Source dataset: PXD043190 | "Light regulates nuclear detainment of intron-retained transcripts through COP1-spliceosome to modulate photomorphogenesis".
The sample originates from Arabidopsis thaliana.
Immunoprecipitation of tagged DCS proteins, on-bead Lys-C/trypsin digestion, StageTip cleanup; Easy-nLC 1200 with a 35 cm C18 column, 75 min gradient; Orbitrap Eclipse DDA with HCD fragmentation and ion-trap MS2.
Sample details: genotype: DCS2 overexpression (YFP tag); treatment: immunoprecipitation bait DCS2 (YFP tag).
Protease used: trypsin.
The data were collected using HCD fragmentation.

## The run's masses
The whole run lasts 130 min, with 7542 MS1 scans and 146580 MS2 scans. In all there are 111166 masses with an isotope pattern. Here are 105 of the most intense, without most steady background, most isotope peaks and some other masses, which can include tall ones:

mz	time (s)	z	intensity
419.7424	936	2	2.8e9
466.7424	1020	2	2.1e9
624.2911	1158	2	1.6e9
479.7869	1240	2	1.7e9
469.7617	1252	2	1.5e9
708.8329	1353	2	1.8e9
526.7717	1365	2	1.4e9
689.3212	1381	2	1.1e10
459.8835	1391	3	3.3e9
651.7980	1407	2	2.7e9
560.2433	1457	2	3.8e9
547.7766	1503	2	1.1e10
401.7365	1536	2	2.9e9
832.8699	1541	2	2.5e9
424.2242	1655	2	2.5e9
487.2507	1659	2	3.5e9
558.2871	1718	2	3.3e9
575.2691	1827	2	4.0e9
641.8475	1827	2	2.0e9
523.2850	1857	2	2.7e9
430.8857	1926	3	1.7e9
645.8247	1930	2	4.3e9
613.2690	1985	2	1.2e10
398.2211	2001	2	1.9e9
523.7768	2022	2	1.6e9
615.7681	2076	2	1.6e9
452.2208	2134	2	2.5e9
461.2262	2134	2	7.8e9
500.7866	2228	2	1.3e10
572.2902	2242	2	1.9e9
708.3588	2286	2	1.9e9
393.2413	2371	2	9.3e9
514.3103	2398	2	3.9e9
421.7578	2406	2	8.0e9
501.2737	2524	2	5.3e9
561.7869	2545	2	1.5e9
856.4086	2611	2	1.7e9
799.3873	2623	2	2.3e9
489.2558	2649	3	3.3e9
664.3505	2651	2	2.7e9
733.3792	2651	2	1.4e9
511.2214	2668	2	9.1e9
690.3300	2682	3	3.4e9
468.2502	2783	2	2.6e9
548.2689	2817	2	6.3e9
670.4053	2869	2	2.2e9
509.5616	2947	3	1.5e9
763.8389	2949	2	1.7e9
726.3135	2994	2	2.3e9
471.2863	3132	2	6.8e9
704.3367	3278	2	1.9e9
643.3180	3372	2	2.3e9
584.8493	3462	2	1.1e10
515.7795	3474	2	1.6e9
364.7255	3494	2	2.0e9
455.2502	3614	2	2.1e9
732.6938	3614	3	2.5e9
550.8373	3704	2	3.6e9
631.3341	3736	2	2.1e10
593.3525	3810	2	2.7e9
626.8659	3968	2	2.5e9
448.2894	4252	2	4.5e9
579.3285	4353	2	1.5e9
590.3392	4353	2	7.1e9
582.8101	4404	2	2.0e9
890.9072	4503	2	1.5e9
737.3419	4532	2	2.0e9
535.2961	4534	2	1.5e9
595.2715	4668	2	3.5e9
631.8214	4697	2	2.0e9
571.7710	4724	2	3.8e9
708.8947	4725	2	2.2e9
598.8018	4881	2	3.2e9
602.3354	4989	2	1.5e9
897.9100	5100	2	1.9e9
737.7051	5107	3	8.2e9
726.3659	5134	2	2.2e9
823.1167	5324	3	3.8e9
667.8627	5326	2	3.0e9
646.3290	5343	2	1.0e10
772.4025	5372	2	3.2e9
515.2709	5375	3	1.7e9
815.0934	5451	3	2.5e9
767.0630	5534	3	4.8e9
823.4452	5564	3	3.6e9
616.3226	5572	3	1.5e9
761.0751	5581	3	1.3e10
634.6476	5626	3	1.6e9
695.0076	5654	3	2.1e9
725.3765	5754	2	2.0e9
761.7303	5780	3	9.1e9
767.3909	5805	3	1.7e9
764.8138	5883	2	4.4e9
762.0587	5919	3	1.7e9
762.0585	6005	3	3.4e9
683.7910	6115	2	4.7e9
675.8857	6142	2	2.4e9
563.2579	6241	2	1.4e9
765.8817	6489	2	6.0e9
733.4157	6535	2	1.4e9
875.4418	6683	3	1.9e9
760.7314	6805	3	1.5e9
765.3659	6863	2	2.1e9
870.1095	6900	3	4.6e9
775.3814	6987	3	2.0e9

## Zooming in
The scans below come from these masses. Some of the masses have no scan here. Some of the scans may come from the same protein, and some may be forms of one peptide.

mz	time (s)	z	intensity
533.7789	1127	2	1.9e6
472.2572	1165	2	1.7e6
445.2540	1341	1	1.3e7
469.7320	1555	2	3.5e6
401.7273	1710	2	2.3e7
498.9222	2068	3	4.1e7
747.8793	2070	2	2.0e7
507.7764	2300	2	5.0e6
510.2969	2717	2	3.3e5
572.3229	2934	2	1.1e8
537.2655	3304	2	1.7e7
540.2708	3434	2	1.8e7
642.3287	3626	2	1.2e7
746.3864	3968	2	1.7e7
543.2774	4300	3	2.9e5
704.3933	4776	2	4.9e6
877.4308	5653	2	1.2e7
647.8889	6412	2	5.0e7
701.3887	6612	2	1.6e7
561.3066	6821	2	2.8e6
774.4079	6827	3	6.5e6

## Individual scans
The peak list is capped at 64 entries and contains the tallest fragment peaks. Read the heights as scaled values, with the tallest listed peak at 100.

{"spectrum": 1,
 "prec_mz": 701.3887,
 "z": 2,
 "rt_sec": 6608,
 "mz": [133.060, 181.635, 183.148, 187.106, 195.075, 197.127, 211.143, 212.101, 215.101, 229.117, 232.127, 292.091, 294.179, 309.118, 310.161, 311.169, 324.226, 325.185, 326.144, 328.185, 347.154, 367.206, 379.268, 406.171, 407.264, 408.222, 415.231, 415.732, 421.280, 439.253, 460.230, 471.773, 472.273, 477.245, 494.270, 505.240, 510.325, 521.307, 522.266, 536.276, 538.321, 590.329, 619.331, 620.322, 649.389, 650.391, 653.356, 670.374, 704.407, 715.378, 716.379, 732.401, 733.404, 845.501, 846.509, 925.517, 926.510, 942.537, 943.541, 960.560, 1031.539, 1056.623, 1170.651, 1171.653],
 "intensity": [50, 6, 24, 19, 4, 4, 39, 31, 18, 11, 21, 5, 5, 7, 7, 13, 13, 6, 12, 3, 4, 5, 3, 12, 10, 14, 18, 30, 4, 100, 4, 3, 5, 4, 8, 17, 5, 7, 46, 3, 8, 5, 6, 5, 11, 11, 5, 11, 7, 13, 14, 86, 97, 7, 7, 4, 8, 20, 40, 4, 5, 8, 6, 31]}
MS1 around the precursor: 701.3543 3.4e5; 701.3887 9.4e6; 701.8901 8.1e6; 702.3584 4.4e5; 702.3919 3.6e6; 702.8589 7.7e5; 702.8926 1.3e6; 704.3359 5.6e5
Explained peaks: y1 +N at 133.060; y2 +V at 232.127; y3 +D at 347.154; y6 +PLI at 670.374; b2 +NP at 212.101; b3 +N at 326.144; b5 +PV at 522.266; b7 +PI at 732.401; b9 +PL at 942.537; b11 +ID at 1170.651; y2-NH3 at 215.101; y6-NH3 at 653.356; b2-NH3 at 195.075; b3-NH3 at 309.118; b4-NH3 at 406.171; b5-NH3 at 505.240; b7-NH3 at 715.378; b9-NH3 at 925.517; a5 at 494.270; a7 at 704.407; PVP internal at 294.179; NPV internal at 311.169; IPL internal at 324.226; IDV internal at 328.185; PVPI internal at 407.264; PNPV internal at 408.222; PIPL internal at 421.280; PLID internal at 439.253; PLIDV internal at 538.321; PIPLID internal at 649.389
Assignment: NPNPVPIPLIDVN (0.99)

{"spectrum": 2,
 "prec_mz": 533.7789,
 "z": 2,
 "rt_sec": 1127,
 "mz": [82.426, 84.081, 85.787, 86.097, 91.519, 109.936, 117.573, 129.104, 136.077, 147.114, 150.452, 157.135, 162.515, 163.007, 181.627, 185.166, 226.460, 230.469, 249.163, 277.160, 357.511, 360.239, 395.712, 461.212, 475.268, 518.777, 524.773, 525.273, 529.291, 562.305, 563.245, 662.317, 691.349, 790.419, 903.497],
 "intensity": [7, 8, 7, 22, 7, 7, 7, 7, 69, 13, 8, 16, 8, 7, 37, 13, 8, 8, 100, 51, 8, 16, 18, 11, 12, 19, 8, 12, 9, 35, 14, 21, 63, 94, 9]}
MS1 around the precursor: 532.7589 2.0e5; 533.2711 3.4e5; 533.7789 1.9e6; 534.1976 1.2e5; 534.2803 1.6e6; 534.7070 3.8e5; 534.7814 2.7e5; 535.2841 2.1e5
Explained peaks: y1 +K at 147.114; y3 +GR at 360.239; y4 +D at 475.268; y5 +S at 562.305; y6 +E at 691.349; y7 +V at 790.419; y7++ at 395.712; y8 +L at 903.497; b2 +YL at 277.160; y1-H2O at 129.104; a2 at 249.163; precursor-H2O++ at 524.773; precursor-NH3++ at 525.273; K-NH3 immonium at 84.081; L/I immonium at 86.097; Y immonium at 136.077
Assignment: YLVESDGRK (0.99)

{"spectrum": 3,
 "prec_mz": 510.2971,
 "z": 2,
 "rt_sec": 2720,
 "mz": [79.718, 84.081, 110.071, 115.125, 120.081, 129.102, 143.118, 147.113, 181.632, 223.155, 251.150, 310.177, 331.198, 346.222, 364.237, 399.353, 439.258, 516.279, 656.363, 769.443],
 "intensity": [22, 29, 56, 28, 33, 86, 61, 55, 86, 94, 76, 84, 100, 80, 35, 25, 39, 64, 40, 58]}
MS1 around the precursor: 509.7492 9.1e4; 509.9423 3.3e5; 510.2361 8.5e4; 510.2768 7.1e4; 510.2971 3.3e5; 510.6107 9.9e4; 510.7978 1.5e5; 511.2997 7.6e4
Explained peaks: y1 +K at 147.113; y3 +PS at 331.198; y6 +PLD at 656.363; y7 +L at 769.443; b2 +HI at 251.150; b3 +L at 364.237; y1-H2O at 129.102; b3-H2O at 346.222; a2 at 223.155; LPLD internal at 439.258; K-NH3 immonium at 84.081; H immonium at 110.071
Assignment: HILPLDPSK (0.95)

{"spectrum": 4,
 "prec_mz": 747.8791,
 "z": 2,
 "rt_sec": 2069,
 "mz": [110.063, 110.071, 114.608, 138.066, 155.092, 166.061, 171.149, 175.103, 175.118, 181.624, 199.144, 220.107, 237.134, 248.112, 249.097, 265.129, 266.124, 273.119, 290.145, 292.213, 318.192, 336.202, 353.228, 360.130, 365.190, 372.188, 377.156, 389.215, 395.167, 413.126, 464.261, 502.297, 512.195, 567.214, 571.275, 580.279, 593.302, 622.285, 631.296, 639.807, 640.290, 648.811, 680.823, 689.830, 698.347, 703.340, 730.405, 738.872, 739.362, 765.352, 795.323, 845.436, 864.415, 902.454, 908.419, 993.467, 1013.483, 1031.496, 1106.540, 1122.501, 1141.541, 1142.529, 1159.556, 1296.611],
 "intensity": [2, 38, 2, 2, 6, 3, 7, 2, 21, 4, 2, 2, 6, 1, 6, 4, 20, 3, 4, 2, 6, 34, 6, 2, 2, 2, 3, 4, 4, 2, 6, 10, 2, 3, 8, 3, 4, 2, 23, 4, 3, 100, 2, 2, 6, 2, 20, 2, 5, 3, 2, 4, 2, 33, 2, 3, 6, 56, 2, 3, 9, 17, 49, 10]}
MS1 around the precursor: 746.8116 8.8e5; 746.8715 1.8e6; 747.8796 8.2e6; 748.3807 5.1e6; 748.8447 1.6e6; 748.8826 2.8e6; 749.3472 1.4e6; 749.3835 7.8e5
Explained peaks: y1 +R at 175.118; y2 +D at 290.145; y3 +V at 389.215; y4 +I at 502.297; y6 +VE at 730.405; y7 +D at 845.436; y8 +G at 902.454; y9 +E at 1031.496; y10 +Q at 1159.556; y10++ at 580.279; y11 +H at 1296.611; y11++ at 648.811; y12++ +V at 698.347; b2 +VV at 199.144; b3 +H at 336.202; b4 +Q at 464.261; b5 +E at 593.302; b7 +GD at 765.352; b8 +V at 864.415; b9 +E at 993.467; b10 +I at 1106.540; y2-NH3 at 273.119; y3-NH3 at 372.188; y9-H2O at 1013.483; y10-H2O at 1141.541; y10-NH3 at 1142.529; y10-H2O++ at 571.275; y11-H2O++ at 639.807; y11-NH3++ at 640.290; y12-NH3++ at 689.830; b3-H2O at 318.192; a2 at 171.149; precursor-H2O++ at 738.872; precursor-NH3++ at 739.362; VH internal at 237.134; HQ internal at 266.124; VHQ internal at 365.190; HQE-H2O internal at 377.156; HQE internal at 395.167; H immonium at 110.071
Assignment: VVHQEGDVEIVDR (0.99)

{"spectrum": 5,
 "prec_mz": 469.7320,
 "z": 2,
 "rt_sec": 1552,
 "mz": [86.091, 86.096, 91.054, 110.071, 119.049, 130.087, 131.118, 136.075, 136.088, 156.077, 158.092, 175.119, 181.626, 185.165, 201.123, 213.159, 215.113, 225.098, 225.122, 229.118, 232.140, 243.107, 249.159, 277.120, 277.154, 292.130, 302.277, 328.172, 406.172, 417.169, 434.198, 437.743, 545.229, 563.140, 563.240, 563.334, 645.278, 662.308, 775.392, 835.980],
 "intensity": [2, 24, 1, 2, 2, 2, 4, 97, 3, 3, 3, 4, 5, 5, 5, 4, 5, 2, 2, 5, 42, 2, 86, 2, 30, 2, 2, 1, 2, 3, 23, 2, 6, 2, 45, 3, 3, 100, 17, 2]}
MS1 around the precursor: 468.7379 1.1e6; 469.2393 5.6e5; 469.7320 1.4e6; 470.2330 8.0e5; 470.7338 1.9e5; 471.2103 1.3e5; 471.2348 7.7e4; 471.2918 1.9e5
Relative to scan 2, the neutral mass is about 128.09 Da lighter. Recurring here: that scan's b2. Moved by the same mass: that scan's y3 to 232.140 (y2 here), y8 to 775.392 (y7 here).
Explained peaks: y1 +R at 175.119; y2 +G at 232.140; y4 +SD at 434.198; y5 +E at 563.240; y6 +V at 662.308; y7 +L at 775.392; b2 +YL at 277.154; y1-NH3 at 158.092; y2-NH3 at 215.113; y4-NH3 at 417.169; y5-H2O at 545.229; y6-NH3 at 645.278; a2 at 249.159; LV-CO internal at 185.165; VE-CO internal at 201.123; LV internal at 213.159; VE internal at 229.118; L/I immonium at 86.096; Y immonium at 136.075
Assignment: YLVESDGR (0.99)

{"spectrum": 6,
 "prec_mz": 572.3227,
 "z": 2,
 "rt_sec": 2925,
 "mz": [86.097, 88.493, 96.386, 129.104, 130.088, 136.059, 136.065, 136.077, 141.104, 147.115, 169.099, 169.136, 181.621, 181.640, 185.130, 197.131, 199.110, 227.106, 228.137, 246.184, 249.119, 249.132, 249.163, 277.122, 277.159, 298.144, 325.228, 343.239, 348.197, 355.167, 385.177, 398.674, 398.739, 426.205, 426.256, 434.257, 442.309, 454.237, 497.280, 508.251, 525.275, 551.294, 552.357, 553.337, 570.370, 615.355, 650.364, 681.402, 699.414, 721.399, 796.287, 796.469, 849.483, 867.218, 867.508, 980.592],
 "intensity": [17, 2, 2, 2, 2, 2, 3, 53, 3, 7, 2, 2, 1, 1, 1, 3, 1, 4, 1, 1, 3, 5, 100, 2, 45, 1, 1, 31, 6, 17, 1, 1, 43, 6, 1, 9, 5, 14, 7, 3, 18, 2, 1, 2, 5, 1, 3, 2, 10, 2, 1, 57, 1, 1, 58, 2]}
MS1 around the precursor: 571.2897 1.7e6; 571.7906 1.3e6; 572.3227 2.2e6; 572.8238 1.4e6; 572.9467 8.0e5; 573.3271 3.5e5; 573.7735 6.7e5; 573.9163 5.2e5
Explained peaks: y1 +K at 147.115; y2 +V at 246.184; y3 +P at 343.239; y4 +V at 442.309; y5 +Q at 570.370; y6 +E at 699.414; y7 +P at 796.469; y7++ at 398.739; y8 +A at 867.508; y8++ at 434.257; y9 +I at 980.592; b2 +YI at 277.159; b3 +A at 348.197; y1-H2O at 129.104; y1-NH3 at 130.088; y3-H2O at 325.228; y6-H2O at 681.402; a2 at 249.163; AP-CO internal at 141.104; AP internal at 169.099; VP-CO internal at 169.136; IA internal at 185.130; VP internal at 197.131; PE-CO internal at 199.110; PE internal at 227.106; QV internal at 228.137; APE internal at 298.144; PEQ internal at 355.167; APEQ internal at 426.205; PEQV internal at 454.237; PEQVP internal at 551.294; PEQVPV internal at 650.364; L/I immonium at 86.097; Y immonium at 136.077
Assignment: YIAPEQVPVK (0.99)

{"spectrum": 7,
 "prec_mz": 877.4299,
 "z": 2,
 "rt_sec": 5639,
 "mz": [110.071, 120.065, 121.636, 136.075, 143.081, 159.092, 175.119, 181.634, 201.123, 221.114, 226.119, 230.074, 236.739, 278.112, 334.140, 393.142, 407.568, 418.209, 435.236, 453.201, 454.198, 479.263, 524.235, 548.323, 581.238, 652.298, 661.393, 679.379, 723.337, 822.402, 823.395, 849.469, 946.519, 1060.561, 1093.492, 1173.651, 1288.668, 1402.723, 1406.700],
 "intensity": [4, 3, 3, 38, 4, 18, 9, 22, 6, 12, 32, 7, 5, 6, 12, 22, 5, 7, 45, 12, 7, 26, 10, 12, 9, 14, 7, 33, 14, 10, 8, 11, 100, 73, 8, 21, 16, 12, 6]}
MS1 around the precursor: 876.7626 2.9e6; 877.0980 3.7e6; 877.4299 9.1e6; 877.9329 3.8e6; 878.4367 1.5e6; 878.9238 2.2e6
Explained peaks: y1 +R at 175.119; y3 +PY at 435.236; y4 +I at 548.323; y7 +GMI at 849.469; y8 +P at 946.519; y9 +N at 1060.561; y10 +I at 1173.651; y11 +D at 1288.668; y12 +N at 1402.723; y3-NH3 at 418.209; b3-H2O at 334.140; YN internal at 278.112; YND internal at 393.142; Y immonium at 136.075
Assignment: STYNDINPGMIIPYR (0.99)

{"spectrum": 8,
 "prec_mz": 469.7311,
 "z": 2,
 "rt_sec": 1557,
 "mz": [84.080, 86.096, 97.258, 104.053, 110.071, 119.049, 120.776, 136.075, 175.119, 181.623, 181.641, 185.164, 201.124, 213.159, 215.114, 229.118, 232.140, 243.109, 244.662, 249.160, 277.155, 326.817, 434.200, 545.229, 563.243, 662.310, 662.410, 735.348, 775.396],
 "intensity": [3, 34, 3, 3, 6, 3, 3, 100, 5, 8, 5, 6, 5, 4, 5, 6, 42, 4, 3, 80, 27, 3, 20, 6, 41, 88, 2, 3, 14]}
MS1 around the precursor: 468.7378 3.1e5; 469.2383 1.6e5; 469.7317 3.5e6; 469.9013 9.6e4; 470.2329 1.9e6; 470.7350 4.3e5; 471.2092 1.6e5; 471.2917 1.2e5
The same precursor as scan 5 and at about the same time. Shared peaks include that scan's b2, y1, y2, y4, y5, y6 and y7.
Explained peaks: y1 +R at 175.119; y2 +G at 232.140; y4 +SD at 434.200; y5 +E at 563.243; y6 +V at 662.310; y7 +L at 775.396; b2 +YL at 277.155; y2-NH3 at 215.114; y5-H2O at 545.229; a2 at 249.160; LV-CO internal at 185.164; VE-CO internal at 201.124; LV internal at 213.159; VE internal at 229.118; L/I immonium at 86.096; Y immonium at 136.075
Assignment: YLVESDGR (0.99)

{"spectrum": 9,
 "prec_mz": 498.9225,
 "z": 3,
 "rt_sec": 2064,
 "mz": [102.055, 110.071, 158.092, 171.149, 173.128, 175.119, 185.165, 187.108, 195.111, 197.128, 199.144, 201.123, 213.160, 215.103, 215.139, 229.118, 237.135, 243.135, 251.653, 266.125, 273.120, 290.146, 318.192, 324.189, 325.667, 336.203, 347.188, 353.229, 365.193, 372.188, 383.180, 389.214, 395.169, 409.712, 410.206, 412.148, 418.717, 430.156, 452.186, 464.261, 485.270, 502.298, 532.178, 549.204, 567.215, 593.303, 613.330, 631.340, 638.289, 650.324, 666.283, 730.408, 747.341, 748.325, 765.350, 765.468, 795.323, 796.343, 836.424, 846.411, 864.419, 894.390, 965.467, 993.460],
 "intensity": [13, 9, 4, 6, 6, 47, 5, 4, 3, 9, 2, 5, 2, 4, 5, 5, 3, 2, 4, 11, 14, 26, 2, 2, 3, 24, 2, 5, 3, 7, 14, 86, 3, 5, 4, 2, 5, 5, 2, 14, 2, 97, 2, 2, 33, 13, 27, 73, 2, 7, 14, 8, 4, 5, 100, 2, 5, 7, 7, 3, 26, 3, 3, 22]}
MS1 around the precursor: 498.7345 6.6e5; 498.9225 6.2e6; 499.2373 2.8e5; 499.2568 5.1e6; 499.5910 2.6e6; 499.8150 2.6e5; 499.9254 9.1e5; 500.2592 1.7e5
Same neutral mass as scan 4, at another charge and at about the same time. Recurring here: scan 4's b7, b8, b9, y1, y2, y3, y4 and y6.
Explained peaks: y1 +R at 175.119; y2 +D at 290.146; y3 +V at 389.214; y3++ at 195.111; y4 +I at 502.298; y4++ at 251.653; y5 +E at 631.340; y6 +V at 730.408; b2 +VV at 199.144; b3 +H at 336.203; b4 +Q at 464.261; b5 +E at 593.303; b6 +G at 650.324; b6++ at 325.667; b7 +D at 765.350; b7++ at 383.180; b8 +V at 864.419; b9 +E at 993.460; y1-NH3 at 158.092; y2-NH3 at 273.120; y3-NH3 at 372.188; y4-NH3 at 485.270; y5-H2O at 613.330; b3-H2O at 318.192; b7-H2O at 747.341; b7-NH3 at 748.325; b8-H2O at 846.411; a2 at 171.149; a8 at 836.424; a9 at 965.467; IV-CO internal at 185.165; DV-CO internal at 187.108; VE-CO internal at 201.123; IV internal at 213.160; DV internal at 215.103; EI-CO internal at 215.139; VE internal at 229.118; VH internal at 237.135; EI internal at 243.135; HQ internal at 266.125; VHQ internal at 365.193; HQE internal at 395.169; QEGD internal at 430.156; HQEG internal at 452.186; E immonium at 102.055; H immonium at 110.071
Assignment: VVHQEGDVEIVDR (0.99)

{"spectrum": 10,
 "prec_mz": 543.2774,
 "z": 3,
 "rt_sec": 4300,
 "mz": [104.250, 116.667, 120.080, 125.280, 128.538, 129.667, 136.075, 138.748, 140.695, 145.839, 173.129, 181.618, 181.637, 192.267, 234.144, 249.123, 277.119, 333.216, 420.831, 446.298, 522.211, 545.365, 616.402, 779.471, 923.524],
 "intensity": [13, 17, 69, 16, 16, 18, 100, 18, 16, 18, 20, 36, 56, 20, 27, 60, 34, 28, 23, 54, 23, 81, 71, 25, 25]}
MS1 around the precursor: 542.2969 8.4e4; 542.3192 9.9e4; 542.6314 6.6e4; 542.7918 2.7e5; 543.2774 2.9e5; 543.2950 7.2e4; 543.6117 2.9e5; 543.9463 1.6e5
Explained peaks: y2 +SK at 234.144; y3 +V at 333.216; y4 +I at 446.298; y5 +V at 545.365; y6 +A at 616.402; y7 +Y at 779.471; y9 +GS at 923.524; b2 +FE at 277.119; a2 at 249.123; F immonium at 120.080; Y immonium at 136.075
Assignment: FEPTTEGSYAVIVSK (0.99)

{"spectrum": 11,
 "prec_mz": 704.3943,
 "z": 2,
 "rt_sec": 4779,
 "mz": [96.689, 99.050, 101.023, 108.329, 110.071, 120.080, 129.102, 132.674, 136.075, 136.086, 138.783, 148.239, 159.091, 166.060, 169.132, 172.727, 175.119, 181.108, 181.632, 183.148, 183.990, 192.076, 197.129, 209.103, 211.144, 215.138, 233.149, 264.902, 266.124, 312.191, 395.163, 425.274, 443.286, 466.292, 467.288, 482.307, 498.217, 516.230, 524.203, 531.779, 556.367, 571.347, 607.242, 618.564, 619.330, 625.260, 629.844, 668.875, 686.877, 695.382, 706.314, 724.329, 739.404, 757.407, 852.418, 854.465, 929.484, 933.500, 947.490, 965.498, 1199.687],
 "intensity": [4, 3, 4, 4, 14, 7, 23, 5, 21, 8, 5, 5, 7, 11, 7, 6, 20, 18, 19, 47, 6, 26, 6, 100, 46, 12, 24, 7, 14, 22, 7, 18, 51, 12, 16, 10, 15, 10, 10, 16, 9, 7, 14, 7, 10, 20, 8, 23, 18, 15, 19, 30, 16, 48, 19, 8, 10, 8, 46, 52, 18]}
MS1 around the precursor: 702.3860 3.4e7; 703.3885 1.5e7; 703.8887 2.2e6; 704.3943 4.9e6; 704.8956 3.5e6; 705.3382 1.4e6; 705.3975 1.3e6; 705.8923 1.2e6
Explained peaks: y2 +TL at 233.149; y4 +PL at 443.286; y5 +I at 556.367; y11 at 1199.687; y12++ +H at 668.875; b2 +AH at 209.103; b3 +G at 266.124; b4 +E at 395.163; b5 +E at 524.203; b6 +T at 625.260; b7 +V at 724.329; b8 +K at 852.418; b9 +I at 965.498; b10++ +P at 531.779; y2-H2O at 215.138; y4-H2O at 425.274; b6-H2O at 607.242; b7-H2O at 706.314; b9-H2O at 947.490; b12-H2O++ at 629.844; a2 at 181.108; precursor-H2O++ at 695.382; IP-CO internal at 183.148; IP internal at 211.144; PLT internal at 312.191; H immonium at 110.071
Assignment: AHGEETVKIPLTL (0.99)

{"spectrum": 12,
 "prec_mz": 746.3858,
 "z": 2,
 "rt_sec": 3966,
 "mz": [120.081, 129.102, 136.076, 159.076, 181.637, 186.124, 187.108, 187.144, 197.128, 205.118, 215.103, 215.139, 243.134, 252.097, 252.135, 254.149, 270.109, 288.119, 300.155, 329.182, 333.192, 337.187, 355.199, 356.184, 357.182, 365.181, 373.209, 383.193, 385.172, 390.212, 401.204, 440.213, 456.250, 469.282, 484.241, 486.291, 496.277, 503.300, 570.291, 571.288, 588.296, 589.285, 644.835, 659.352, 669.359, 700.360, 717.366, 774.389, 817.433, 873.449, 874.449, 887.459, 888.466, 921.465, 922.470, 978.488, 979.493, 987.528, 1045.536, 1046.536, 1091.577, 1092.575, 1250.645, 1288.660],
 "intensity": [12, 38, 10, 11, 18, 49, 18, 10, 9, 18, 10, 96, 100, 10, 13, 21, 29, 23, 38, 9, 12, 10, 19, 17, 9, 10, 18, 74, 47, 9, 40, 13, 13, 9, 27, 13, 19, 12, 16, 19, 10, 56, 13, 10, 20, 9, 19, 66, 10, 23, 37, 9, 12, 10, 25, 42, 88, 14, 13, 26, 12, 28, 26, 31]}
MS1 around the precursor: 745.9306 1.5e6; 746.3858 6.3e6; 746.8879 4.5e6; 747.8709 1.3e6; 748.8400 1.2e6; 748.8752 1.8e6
Explained peaks: y2 +VS at 205.118; y6 at 589.285; y8 +GK at 774.389; y9 +F at 921.465; y10 +G at 978.488; y11 +I at 1091.577; b2 +LE at 243.134; b3 +G at 300.155; b4 +T at 401.204; y2-H2O at 187.108; y12-NH3++ at 588.296; b4-H2O at 383.193; b5-H2O at 496.277; b7-H2O at 700.360; a2 at 215.139; a4 at 373.209; GT internal at 159.076; GK internal at 186.124; DV internal at 215.103; EGT-H2O internal at 270.109; EGT internal at 288.119; GTIG internal at 329.182; FGK internal at 333.192; PTAD internal at 385.172; GFGK internal at 390.212; PTADV internal at 484.241; F immonium at 120.081
Assignment: LEGTIGFGKPTADVS (0.99)

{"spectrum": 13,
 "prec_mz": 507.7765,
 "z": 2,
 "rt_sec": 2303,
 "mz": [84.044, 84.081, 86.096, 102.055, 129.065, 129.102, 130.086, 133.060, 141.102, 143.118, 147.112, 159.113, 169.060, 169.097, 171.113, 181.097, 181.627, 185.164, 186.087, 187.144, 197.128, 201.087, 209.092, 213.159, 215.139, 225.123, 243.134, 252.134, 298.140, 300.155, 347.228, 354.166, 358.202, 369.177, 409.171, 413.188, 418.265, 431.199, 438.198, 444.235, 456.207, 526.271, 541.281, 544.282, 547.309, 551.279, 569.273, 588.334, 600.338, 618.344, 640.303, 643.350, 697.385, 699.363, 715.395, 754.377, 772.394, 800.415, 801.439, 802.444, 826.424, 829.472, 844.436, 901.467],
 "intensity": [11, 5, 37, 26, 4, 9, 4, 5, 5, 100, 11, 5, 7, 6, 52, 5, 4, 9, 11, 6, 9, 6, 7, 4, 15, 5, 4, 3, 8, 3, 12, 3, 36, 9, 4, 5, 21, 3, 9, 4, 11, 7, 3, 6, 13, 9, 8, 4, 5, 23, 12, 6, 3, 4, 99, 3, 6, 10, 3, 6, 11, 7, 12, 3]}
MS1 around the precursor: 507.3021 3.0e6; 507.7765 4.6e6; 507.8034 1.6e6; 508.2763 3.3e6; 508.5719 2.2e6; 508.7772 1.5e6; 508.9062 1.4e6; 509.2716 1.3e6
Explained peaks: y1 +K at 147.112; y3 +SI at 347.228; y4 +A at 418.265; y5 +E at 547.309; y6 +A at 618.344; y7 +P at 715.395; y7++ at 358.202; y8 +E at 844.436; b2 +GL at 171.113; b3 +E at 300.155; y1-H2O at 129.102; y1-NH3 at 130.086; y6-H2O at 600.338; y7-H2O at 697.385; y8-H2O at 826.424; a2 at 143.118; PA-CO internal at 141.102; PA internal at 169.097; AE internal at 201.087; LE-CO internal at 215.139; LE-H2O internal at 225.123; LE internal at 243.134; EPA internal at 298.140; PAEA internal at 369.177; PAEAS internal at 456.207; E-H2O immonium at 84.044; K-NH3 immonium at 84.081; L/I immonium at 86.096; E immonium at 102.055
Assignment: GLEPAEASIK (0.99)

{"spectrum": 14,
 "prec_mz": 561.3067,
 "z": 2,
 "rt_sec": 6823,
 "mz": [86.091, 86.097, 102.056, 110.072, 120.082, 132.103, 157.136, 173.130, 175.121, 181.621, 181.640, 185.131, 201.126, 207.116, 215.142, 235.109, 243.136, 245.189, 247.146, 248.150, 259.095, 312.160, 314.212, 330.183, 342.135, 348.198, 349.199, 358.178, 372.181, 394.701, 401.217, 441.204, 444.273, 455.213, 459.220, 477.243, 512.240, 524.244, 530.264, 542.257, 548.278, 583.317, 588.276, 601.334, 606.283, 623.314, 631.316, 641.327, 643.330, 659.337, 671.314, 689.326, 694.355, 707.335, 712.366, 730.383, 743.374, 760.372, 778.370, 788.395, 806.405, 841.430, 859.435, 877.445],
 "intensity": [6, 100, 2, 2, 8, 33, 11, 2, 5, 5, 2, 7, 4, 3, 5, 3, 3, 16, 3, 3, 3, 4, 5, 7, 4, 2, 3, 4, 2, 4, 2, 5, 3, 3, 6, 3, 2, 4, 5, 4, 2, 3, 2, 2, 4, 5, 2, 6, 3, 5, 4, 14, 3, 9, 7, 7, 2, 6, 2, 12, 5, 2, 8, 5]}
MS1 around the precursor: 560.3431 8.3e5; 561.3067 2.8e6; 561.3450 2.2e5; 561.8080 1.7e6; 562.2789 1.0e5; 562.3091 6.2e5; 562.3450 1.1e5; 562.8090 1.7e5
Explained peaks: y1 +L at 132.103; y2 +I at 245.189; b2 +FS at 235.109; b3 +L at 348.198; b4 +E at 477.243; b5 +E at 606.283; b6 +T at 707.335; b7 +V at 806.405; b8 +A at 877.445; b3-H2O at 330.183; b5-H2O at 588.276; b6-H2O at 689.326; b7-H2O at 788.395; b8-H2O at 859.435; a2 at 207.116; AI-CO internal at 157.136; SL-CO internal at 173.130; AI internal at 185.131; SL internal at 201.126; LE-CO internal at 215.142; LE internal at 243.136; EE internal at 259.095; LEE internal at 372.181; L/I immonium at 86.097; E immonium at 102.056; F immonium at 120.082
Assignment: FSLEETVAIL (0.99)

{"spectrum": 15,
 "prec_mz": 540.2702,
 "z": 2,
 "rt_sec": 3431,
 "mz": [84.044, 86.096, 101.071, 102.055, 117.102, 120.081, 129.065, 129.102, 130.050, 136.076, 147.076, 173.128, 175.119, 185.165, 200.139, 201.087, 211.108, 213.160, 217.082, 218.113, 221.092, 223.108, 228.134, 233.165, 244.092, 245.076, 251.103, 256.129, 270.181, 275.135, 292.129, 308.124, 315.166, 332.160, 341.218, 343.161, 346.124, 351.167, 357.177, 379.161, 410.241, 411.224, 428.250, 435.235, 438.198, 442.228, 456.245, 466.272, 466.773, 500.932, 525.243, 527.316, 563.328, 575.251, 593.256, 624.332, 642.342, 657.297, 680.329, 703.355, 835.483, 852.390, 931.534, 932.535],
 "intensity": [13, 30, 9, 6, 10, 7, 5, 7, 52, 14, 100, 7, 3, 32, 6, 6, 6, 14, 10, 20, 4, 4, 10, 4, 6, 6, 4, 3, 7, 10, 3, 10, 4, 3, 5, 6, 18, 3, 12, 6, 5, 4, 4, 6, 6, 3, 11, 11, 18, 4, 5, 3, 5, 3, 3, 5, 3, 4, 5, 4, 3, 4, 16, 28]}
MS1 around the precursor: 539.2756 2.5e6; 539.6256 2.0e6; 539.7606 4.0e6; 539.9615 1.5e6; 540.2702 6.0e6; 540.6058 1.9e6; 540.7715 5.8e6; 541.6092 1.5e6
Explained peaks: y1 +Q at 147.076; y2 +A at 218.113; y3 +G at 275.135; y4 +Y at 438.198; b2 +VL at 213.160; b3 +G at 270.181; b4 +A at 341.218; b5 +D at 456.245; b7 +VS at 642.342; y1-H2O at 129.065; y1-NH3 at 130.050; y2-NH3 at 201.087; b7-H2O at 624.332; a2 at 185.165; a5 at 428.250; YG internal at 221.092; SY-CO internal at 223.108; GAD internal at 244.092; SY internal at 251.103; YGA internal at 292.129; SYG internal at 308.124; GADV internal at 343.161; LGAD internal at 357.177; SYGA internal at 379.161; Q-NH3 immonium at 84.044; L/I immonium at 86.096; Q immonium at 101.071; Y immonium at 136.076
Assignment: VLGADVSYGAQ (0.99)

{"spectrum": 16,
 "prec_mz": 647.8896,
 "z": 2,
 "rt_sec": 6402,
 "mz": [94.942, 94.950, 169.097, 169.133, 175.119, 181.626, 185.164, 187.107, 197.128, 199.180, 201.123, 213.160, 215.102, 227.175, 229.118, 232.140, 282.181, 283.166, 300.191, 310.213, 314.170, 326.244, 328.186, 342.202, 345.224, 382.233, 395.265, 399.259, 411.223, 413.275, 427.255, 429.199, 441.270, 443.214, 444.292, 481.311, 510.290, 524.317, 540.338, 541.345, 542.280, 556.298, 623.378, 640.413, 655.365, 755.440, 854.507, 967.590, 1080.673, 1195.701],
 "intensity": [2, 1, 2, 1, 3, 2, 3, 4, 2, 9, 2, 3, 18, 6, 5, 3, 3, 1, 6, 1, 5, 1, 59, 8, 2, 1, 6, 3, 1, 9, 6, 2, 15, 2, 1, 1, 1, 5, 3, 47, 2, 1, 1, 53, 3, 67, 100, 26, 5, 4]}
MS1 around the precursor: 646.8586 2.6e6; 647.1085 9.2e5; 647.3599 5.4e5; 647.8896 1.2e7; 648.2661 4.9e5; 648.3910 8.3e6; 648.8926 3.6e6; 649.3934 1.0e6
Explained peaks: y1 +R at 175.119; y2 +G at 232.140; y3 +L at 345.224; y4 +V at 444.292; y5 +P at 541.345; y6 +V at 640.413; y7 +D at 755.440; y8 +V at 854.507; y9 +I at 967.590; y10 +L at 1080.673; y11 +D at 1195.701; b2 +VD at 215.102; b3 +L at 328.186; b4 +I at 441.270; b5 +V at 540.338; b6 +D at 655.365; y5-NH3 at 524.317; a2 at 187.107; a3 at 300.191; a4 at 413.275; VP-CO internal at 169.133; IV-CO internal at 185.164; VP internal at 197.128; LI-CO internal at 199.180; DL-CO internal at 201.123; IV internal at 213.160; LI internal at 227.175; DL internal at 229.118; PVL internal at 310.213; VDV internal at 314.170; LIV internal at 326.244; DLI internal at 342.202; VDVP internal at 411.223; IVDV internal at 427.255
Assignment: VDLIVDVPVLGR (0.99)

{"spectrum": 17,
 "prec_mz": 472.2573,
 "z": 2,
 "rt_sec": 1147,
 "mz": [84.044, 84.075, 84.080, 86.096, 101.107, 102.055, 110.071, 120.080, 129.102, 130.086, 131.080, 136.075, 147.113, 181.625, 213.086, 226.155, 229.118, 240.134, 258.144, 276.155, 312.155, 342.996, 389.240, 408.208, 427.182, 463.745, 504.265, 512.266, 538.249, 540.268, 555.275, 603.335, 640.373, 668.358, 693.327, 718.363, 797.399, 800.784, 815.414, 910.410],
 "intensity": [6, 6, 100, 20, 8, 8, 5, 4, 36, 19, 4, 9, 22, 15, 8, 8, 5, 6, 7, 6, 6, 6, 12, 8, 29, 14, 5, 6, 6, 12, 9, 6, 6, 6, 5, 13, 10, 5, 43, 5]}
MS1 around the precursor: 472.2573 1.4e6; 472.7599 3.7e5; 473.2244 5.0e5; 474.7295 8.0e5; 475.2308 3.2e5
Explained peaks: y1 +K at 147.113; y2 +E at 276.155; y3 +I at 389.240; y4 +D at 504.265; y5 +V at 603.335; y6 +D at 718.363; y7 +P at 815.414; y7++ at 408.208; b2 +KP at 226.155; b5 +DVD at 555.275; b6 +I at 668.358; b7 +E at 797.399; y1-H2O at 129.102; y1-NH3 at 130.086; y2-H2O at 258.144; b5-NH3 at 538.249; a1 at 101.107; precursor-NH3++ at 463.745; PD internal at 213.086; DI internal at 229.118; PDV internal at 312.155; PDVD internal at 427.182; PDVDI internal at 540.268; E-H2O immonium at 84.044; K-NH3 immonium at 84.080; L/I immonium at 86.096; E immonium at 102.055
Assignment: KPDVDIEK (0.99)

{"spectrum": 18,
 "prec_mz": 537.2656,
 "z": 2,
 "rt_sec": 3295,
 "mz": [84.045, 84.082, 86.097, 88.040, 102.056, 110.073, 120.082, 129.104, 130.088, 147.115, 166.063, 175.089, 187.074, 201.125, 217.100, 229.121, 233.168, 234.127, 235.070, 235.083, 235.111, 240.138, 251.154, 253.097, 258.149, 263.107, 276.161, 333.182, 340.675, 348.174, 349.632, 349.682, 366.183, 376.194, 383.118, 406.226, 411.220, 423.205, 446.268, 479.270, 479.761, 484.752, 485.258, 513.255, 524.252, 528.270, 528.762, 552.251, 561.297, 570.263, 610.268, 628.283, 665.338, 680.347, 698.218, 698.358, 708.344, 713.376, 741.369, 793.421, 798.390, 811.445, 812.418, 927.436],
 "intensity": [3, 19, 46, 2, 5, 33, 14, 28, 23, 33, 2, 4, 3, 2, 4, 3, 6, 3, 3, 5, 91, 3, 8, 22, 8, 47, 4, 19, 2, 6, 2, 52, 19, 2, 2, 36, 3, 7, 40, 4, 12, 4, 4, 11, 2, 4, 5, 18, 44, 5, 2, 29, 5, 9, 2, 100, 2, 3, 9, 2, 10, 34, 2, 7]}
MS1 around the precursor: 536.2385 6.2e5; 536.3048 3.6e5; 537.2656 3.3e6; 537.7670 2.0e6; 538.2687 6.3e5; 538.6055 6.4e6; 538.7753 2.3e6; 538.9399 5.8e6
Explained peaks: y1 +K at 147.115; y2 +E at 276.161; y3 +G at 333.182; y4 +I at 446.268; y5 +D at 561.297; y6 +H at 698.358; y6++ at 349.682; y7 +I at 811.445; y7++ at 406.226; y8++ +F at 479.761; b2 +DF at 263.107; b3 +I at 376.194; b4 +H at 513.255; b5 +D at 628.283; b6 +I at 741.369; b7 +G at 798.390; b8 +E at 927.436; y1-H2O at 129.104; y1-NH3 at 130.088; y2-H2O at 258.149; y6-H2O at 680.347; y6-H2O++ at 340.675; b5-H2O at 610.268; a1 at 88.040; a2 at 235.111; a4 at 485.258; a6 at 713.376; precursor-H2O++ at 528.270; precursor-NH3++ at 528.762; GE internal at 187.074; DI-CO internal at 201.125; DI internal at 229.121; IH internal at 251.154; HD internal at 253.097; IHD internal at 366.183; HDIG internal at 423.205; IHDI internal at 479.270; E-H2O immonium at 84.045; K-NH3 immonium at 84.082; L/I immonium at 86.097; E immonium at 102.056; H immonium at 110.073; F immonium at 120.082
Assignment: DFIHDIGEK (0.99)

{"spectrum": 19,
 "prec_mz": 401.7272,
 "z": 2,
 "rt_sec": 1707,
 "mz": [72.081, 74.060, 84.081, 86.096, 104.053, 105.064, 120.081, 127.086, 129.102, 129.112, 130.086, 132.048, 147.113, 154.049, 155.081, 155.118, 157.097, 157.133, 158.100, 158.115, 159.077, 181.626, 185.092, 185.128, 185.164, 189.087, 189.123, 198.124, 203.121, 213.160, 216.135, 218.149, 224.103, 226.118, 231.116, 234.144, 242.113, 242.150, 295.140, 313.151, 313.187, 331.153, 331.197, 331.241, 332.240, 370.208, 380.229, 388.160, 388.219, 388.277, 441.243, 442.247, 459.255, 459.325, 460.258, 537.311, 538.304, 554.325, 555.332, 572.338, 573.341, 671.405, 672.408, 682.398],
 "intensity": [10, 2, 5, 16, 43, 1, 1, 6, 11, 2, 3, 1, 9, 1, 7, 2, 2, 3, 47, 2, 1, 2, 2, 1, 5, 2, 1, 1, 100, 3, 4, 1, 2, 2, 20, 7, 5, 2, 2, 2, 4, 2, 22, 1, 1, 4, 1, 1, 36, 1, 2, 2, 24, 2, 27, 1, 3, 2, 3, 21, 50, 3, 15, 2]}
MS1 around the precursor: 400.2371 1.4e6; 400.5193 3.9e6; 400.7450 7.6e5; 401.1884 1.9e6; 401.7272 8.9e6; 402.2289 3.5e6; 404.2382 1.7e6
Explained peaks: y1 +K at 147.113; y2 +S at 234.144; y3 +P at 331.197; y4 +G at 388.219; y5 +A at 459.255; y6 +L at 572.338; y7 +V at 671.405; b2 +MV at 231.116; y1-H2O at 129.102; y1-NH3 at 130.086; y2-H2O at 216.135; y3-H2O at 313.187; y4-H2O at 370.208; y5-H2O at 441.243; y6-H2O at 554.325; a2 at 203.121; GP-CO internal at 127.086; GP internal at 155.081; PS-CO internal at 157.097; LA-CO internal at 157.133; PS internal at 185.092; LA internal at 185.128; VL-CO internal at 185.164; VL internal at 213.160; GPS-H2O internal at 224.103; AGP internal at 226.118; GPS internal at 242.113; LAG internal at 242.150; AGPS internal at 313.151; V immonium at 72.081; K-NH3 immonium at 84.081; L/I immonium at 86.096; M immonium at 104.053
Assignment: MVLAGPSK (0.99)

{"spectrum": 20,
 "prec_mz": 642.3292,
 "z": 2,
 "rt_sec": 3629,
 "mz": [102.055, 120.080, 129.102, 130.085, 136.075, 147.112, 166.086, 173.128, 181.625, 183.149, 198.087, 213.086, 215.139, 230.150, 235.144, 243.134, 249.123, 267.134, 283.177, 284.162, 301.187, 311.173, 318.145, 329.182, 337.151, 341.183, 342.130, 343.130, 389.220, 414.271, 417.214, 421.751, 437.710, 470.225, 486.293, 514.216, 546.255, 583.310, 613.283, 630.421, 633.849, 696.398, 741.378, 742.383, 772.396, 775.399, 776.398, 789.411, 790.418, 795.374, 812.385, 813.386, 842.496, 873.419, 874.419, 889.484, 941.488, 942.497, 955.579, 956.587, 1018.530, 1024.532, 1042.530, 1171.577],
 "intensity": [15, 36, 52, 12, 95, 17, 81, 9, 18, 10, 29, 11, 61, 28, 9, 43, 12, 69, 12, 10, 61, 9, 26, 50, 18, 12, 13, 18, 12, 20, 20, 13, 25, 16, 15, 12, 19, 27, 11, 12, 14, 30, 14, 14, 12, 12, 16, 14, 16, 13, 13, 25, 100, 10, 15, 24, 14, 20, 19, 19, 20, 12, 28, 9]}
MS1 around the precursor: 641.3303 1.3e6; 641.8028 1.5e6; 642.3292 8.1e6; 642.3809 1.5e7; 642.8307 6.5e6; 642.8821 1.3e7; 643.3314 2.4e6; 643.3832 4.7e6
Explained peaks: y1 +F at 166.086; y2 +T at 267.134; y7 at 812.385; b2 +LE at 243.134; b7 at 789.411; y2-H2O at 249.123; b7-NH3 at 772.396; a2 at 215.139; KPG internal at 283.177; PGY internal at 318.145; PGYV internal at 417.214; PGYVE internal at 546.255; E immonium at 102.055; F immonium at 120.080; Y immonium at 136.075
Assignment: LETKPGYVETF (0.99)

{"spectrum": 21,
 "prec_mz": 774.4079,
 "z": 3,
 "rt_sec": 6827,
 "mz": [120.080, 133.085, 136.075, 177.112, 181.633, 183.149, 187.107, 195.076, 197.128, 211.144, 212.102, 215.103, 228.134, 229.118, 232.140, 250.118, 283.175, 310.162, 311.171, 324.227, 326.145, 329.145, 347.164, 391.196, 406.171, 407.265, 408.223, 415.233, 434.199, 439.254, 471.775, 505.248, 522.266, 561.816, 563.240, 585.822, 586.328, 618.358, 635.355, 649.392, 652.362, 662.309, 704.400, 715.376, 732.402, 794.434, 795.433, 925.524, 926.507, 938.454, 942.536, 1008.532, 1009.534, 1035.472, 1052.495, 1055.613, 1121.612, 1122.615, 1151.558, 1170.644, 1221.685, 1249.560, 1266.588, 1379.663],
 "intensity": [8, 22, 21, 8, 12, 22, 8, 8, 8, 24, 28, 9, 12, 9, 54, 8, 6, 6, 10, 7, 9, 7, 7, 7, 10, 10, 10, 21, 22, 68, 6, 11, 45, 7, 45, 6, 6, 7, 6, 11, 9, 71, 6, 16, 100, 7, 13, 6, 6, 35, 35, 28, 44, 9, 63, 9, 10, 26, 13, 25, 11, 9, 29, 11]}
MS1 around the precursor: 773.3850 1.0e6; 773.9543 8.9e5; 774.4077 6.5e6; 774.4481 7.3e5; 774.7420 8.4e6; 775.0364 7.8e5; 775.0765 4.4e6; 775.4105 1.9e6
Against scan 1, this peptide measures about 919.44 Da heavier. The peaks in common include that scan's b2, b3, b5, b7, b9 and b11. Shifted by that mass: scan 1's y1 to 1052.495 (y9 here), y2 to 1151.558 (y10 here), y3 to 1266.588 (y11 here).
Explained peaks: y2 +GR at 232.140; y3 +D at 347.164; y4 +S at 434.199; y5 +E at 563.240; y6 +V at 662.309; y8 +YL at 938.454; y9 +N at 1052.495; y10 +V at 1151.558; y11 +D at 1266.588; y12 +I at 1379.663; b2 +NP at 212.102; b3 +N at 326.145; b5 +PV at 522.266; b7 +PI at 732.402; b9 +PL at 942.536; b10 +I at 1055.613; b11 +D at 1170.644; y9-NH3 at 1035.472; y11-NH3 at 1249.560; b2-NH3 at 195.076; b4-NH3 at 406.171; b7-NH3 at 715.376; PI-CO internal at 183.149; DV-CO internal at 187.107; PV internal at 197.128; PI internal at 211.144; DV internal at 215.103; ID internal at 229.118; NPV internal at 311.171; IPL internal at 324.227; DVN internal at 329.145; NYL internal at 391.196; PVPI internal at 407.265; PNPV internal at 408.223; PLID internal at 439.254; PNPVPI internal at 618.358; PIPLID internal at 649.392; PLIDVN internal at 652.362; Y immonium at 136.075
Assignment: NPNPVPIPLIDVNYLVESDGR (0.98)

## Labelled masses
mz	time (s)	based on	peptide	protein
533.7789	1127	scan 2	YLVESDGRK	Water stress and hypersensitive response domain-containing protein (A0A178VUS5)
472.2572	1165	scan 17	KPDVDIEK	Water stress and hypersensitive response domain-containing protein (A0A178VUS5)
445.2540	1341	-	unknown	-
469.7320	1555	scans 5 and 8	YLVESDGR	Water stress and hypersensitive response domain-containing protein (A0A178VUS5)
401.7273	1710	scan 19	MVLAGPSK	PATL1
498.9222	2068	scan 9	VVHQEGDVEIVDR	Water stress and hypersensitive response domain-containing protein (A0A178VUS5)
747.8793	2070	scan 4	VVHQEGDVEIVDR	Water stress and hypersensitive response domain-containing protein (A0A178VUS5)
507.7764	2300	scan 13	GLEPAEASIK	At1g16790 (Q6NQG3)
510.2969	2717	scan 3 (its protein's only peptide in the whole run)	HILPLDPSK	SWIB complex BAF60b domain-containing protein (Q93YR5) (rests on one peptide)
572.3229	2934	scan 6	YIAPEQVPVK	PATL1
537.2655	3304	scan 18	DFIHDIGEK	Water stress and hypersensitive response domain-containing protein (A0A178VUS5)
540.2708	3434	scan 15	VLGADVSYGAQ	PATL1 (or a close relative)
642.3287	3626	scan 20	LETKPGYVETF	At1g16790 (Q6NQG3)
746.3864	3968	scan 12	LEGTIGFGKPTADVS	Water stress and hypersensitive response domain-containing protein (A0A178VUS5)
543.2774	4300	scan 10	FEPTTEGSYAVIVSK	PATL1
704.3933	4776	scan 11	AHGEETVKIPLTL	Water stress and hypersensitive response domain-containing protein (A0A178VUS5)
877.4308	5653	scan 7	STYNDINPGMIIPYR	Water stress and hypersensitive response domain-containing protein (A0A178VUS5)
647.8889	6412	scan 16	VDLIVDVPVLGR	Water stress and hypersensitive response domain-containing protein (A0A178VUS5)
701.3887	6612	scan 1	NPNPVPIPLIDVN	Water stress and hypersensitive response domain-containing protein (A0A178VUS5)
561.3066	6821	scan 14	FSLEETVAIL	Water stress and hypersensitive response domain-containing protein (A0A178VUS5)
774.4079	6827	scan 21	NPNPVPIPLIDVNYLVESDGR	Water stress and hypersensitive response domain-containing protein (A0A178VUS5)

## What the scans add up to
- Scans 1, 2, 4, 5, 7, 8, 9, 11, 12, 14, 16, 17, 18 and 21: 12 peptides of Water stress and hypersensitive response domain-containing protein (AXX17_At2g41600, A0A178VUS5). These scans cover residues 14-26, 48-71, 93-114, 128-140, 147-161, 164-175, 191-198 and 204-213 of its 325 residues.
- Scans 6, 10, 15 and 19: 4 peptides of Patellin-1 (PATL1, Q56WK6). These scans cover residues 435-442, 450-459 and 503-528 of its 573 residues. 1 of the peptides could also come from a close relative.
- Scans 13 and 20: 2 peptides of At1g16790 (At1g16790, Q6NQG3). These scans cover residues 38-47 and 93-103 of its 144 residues.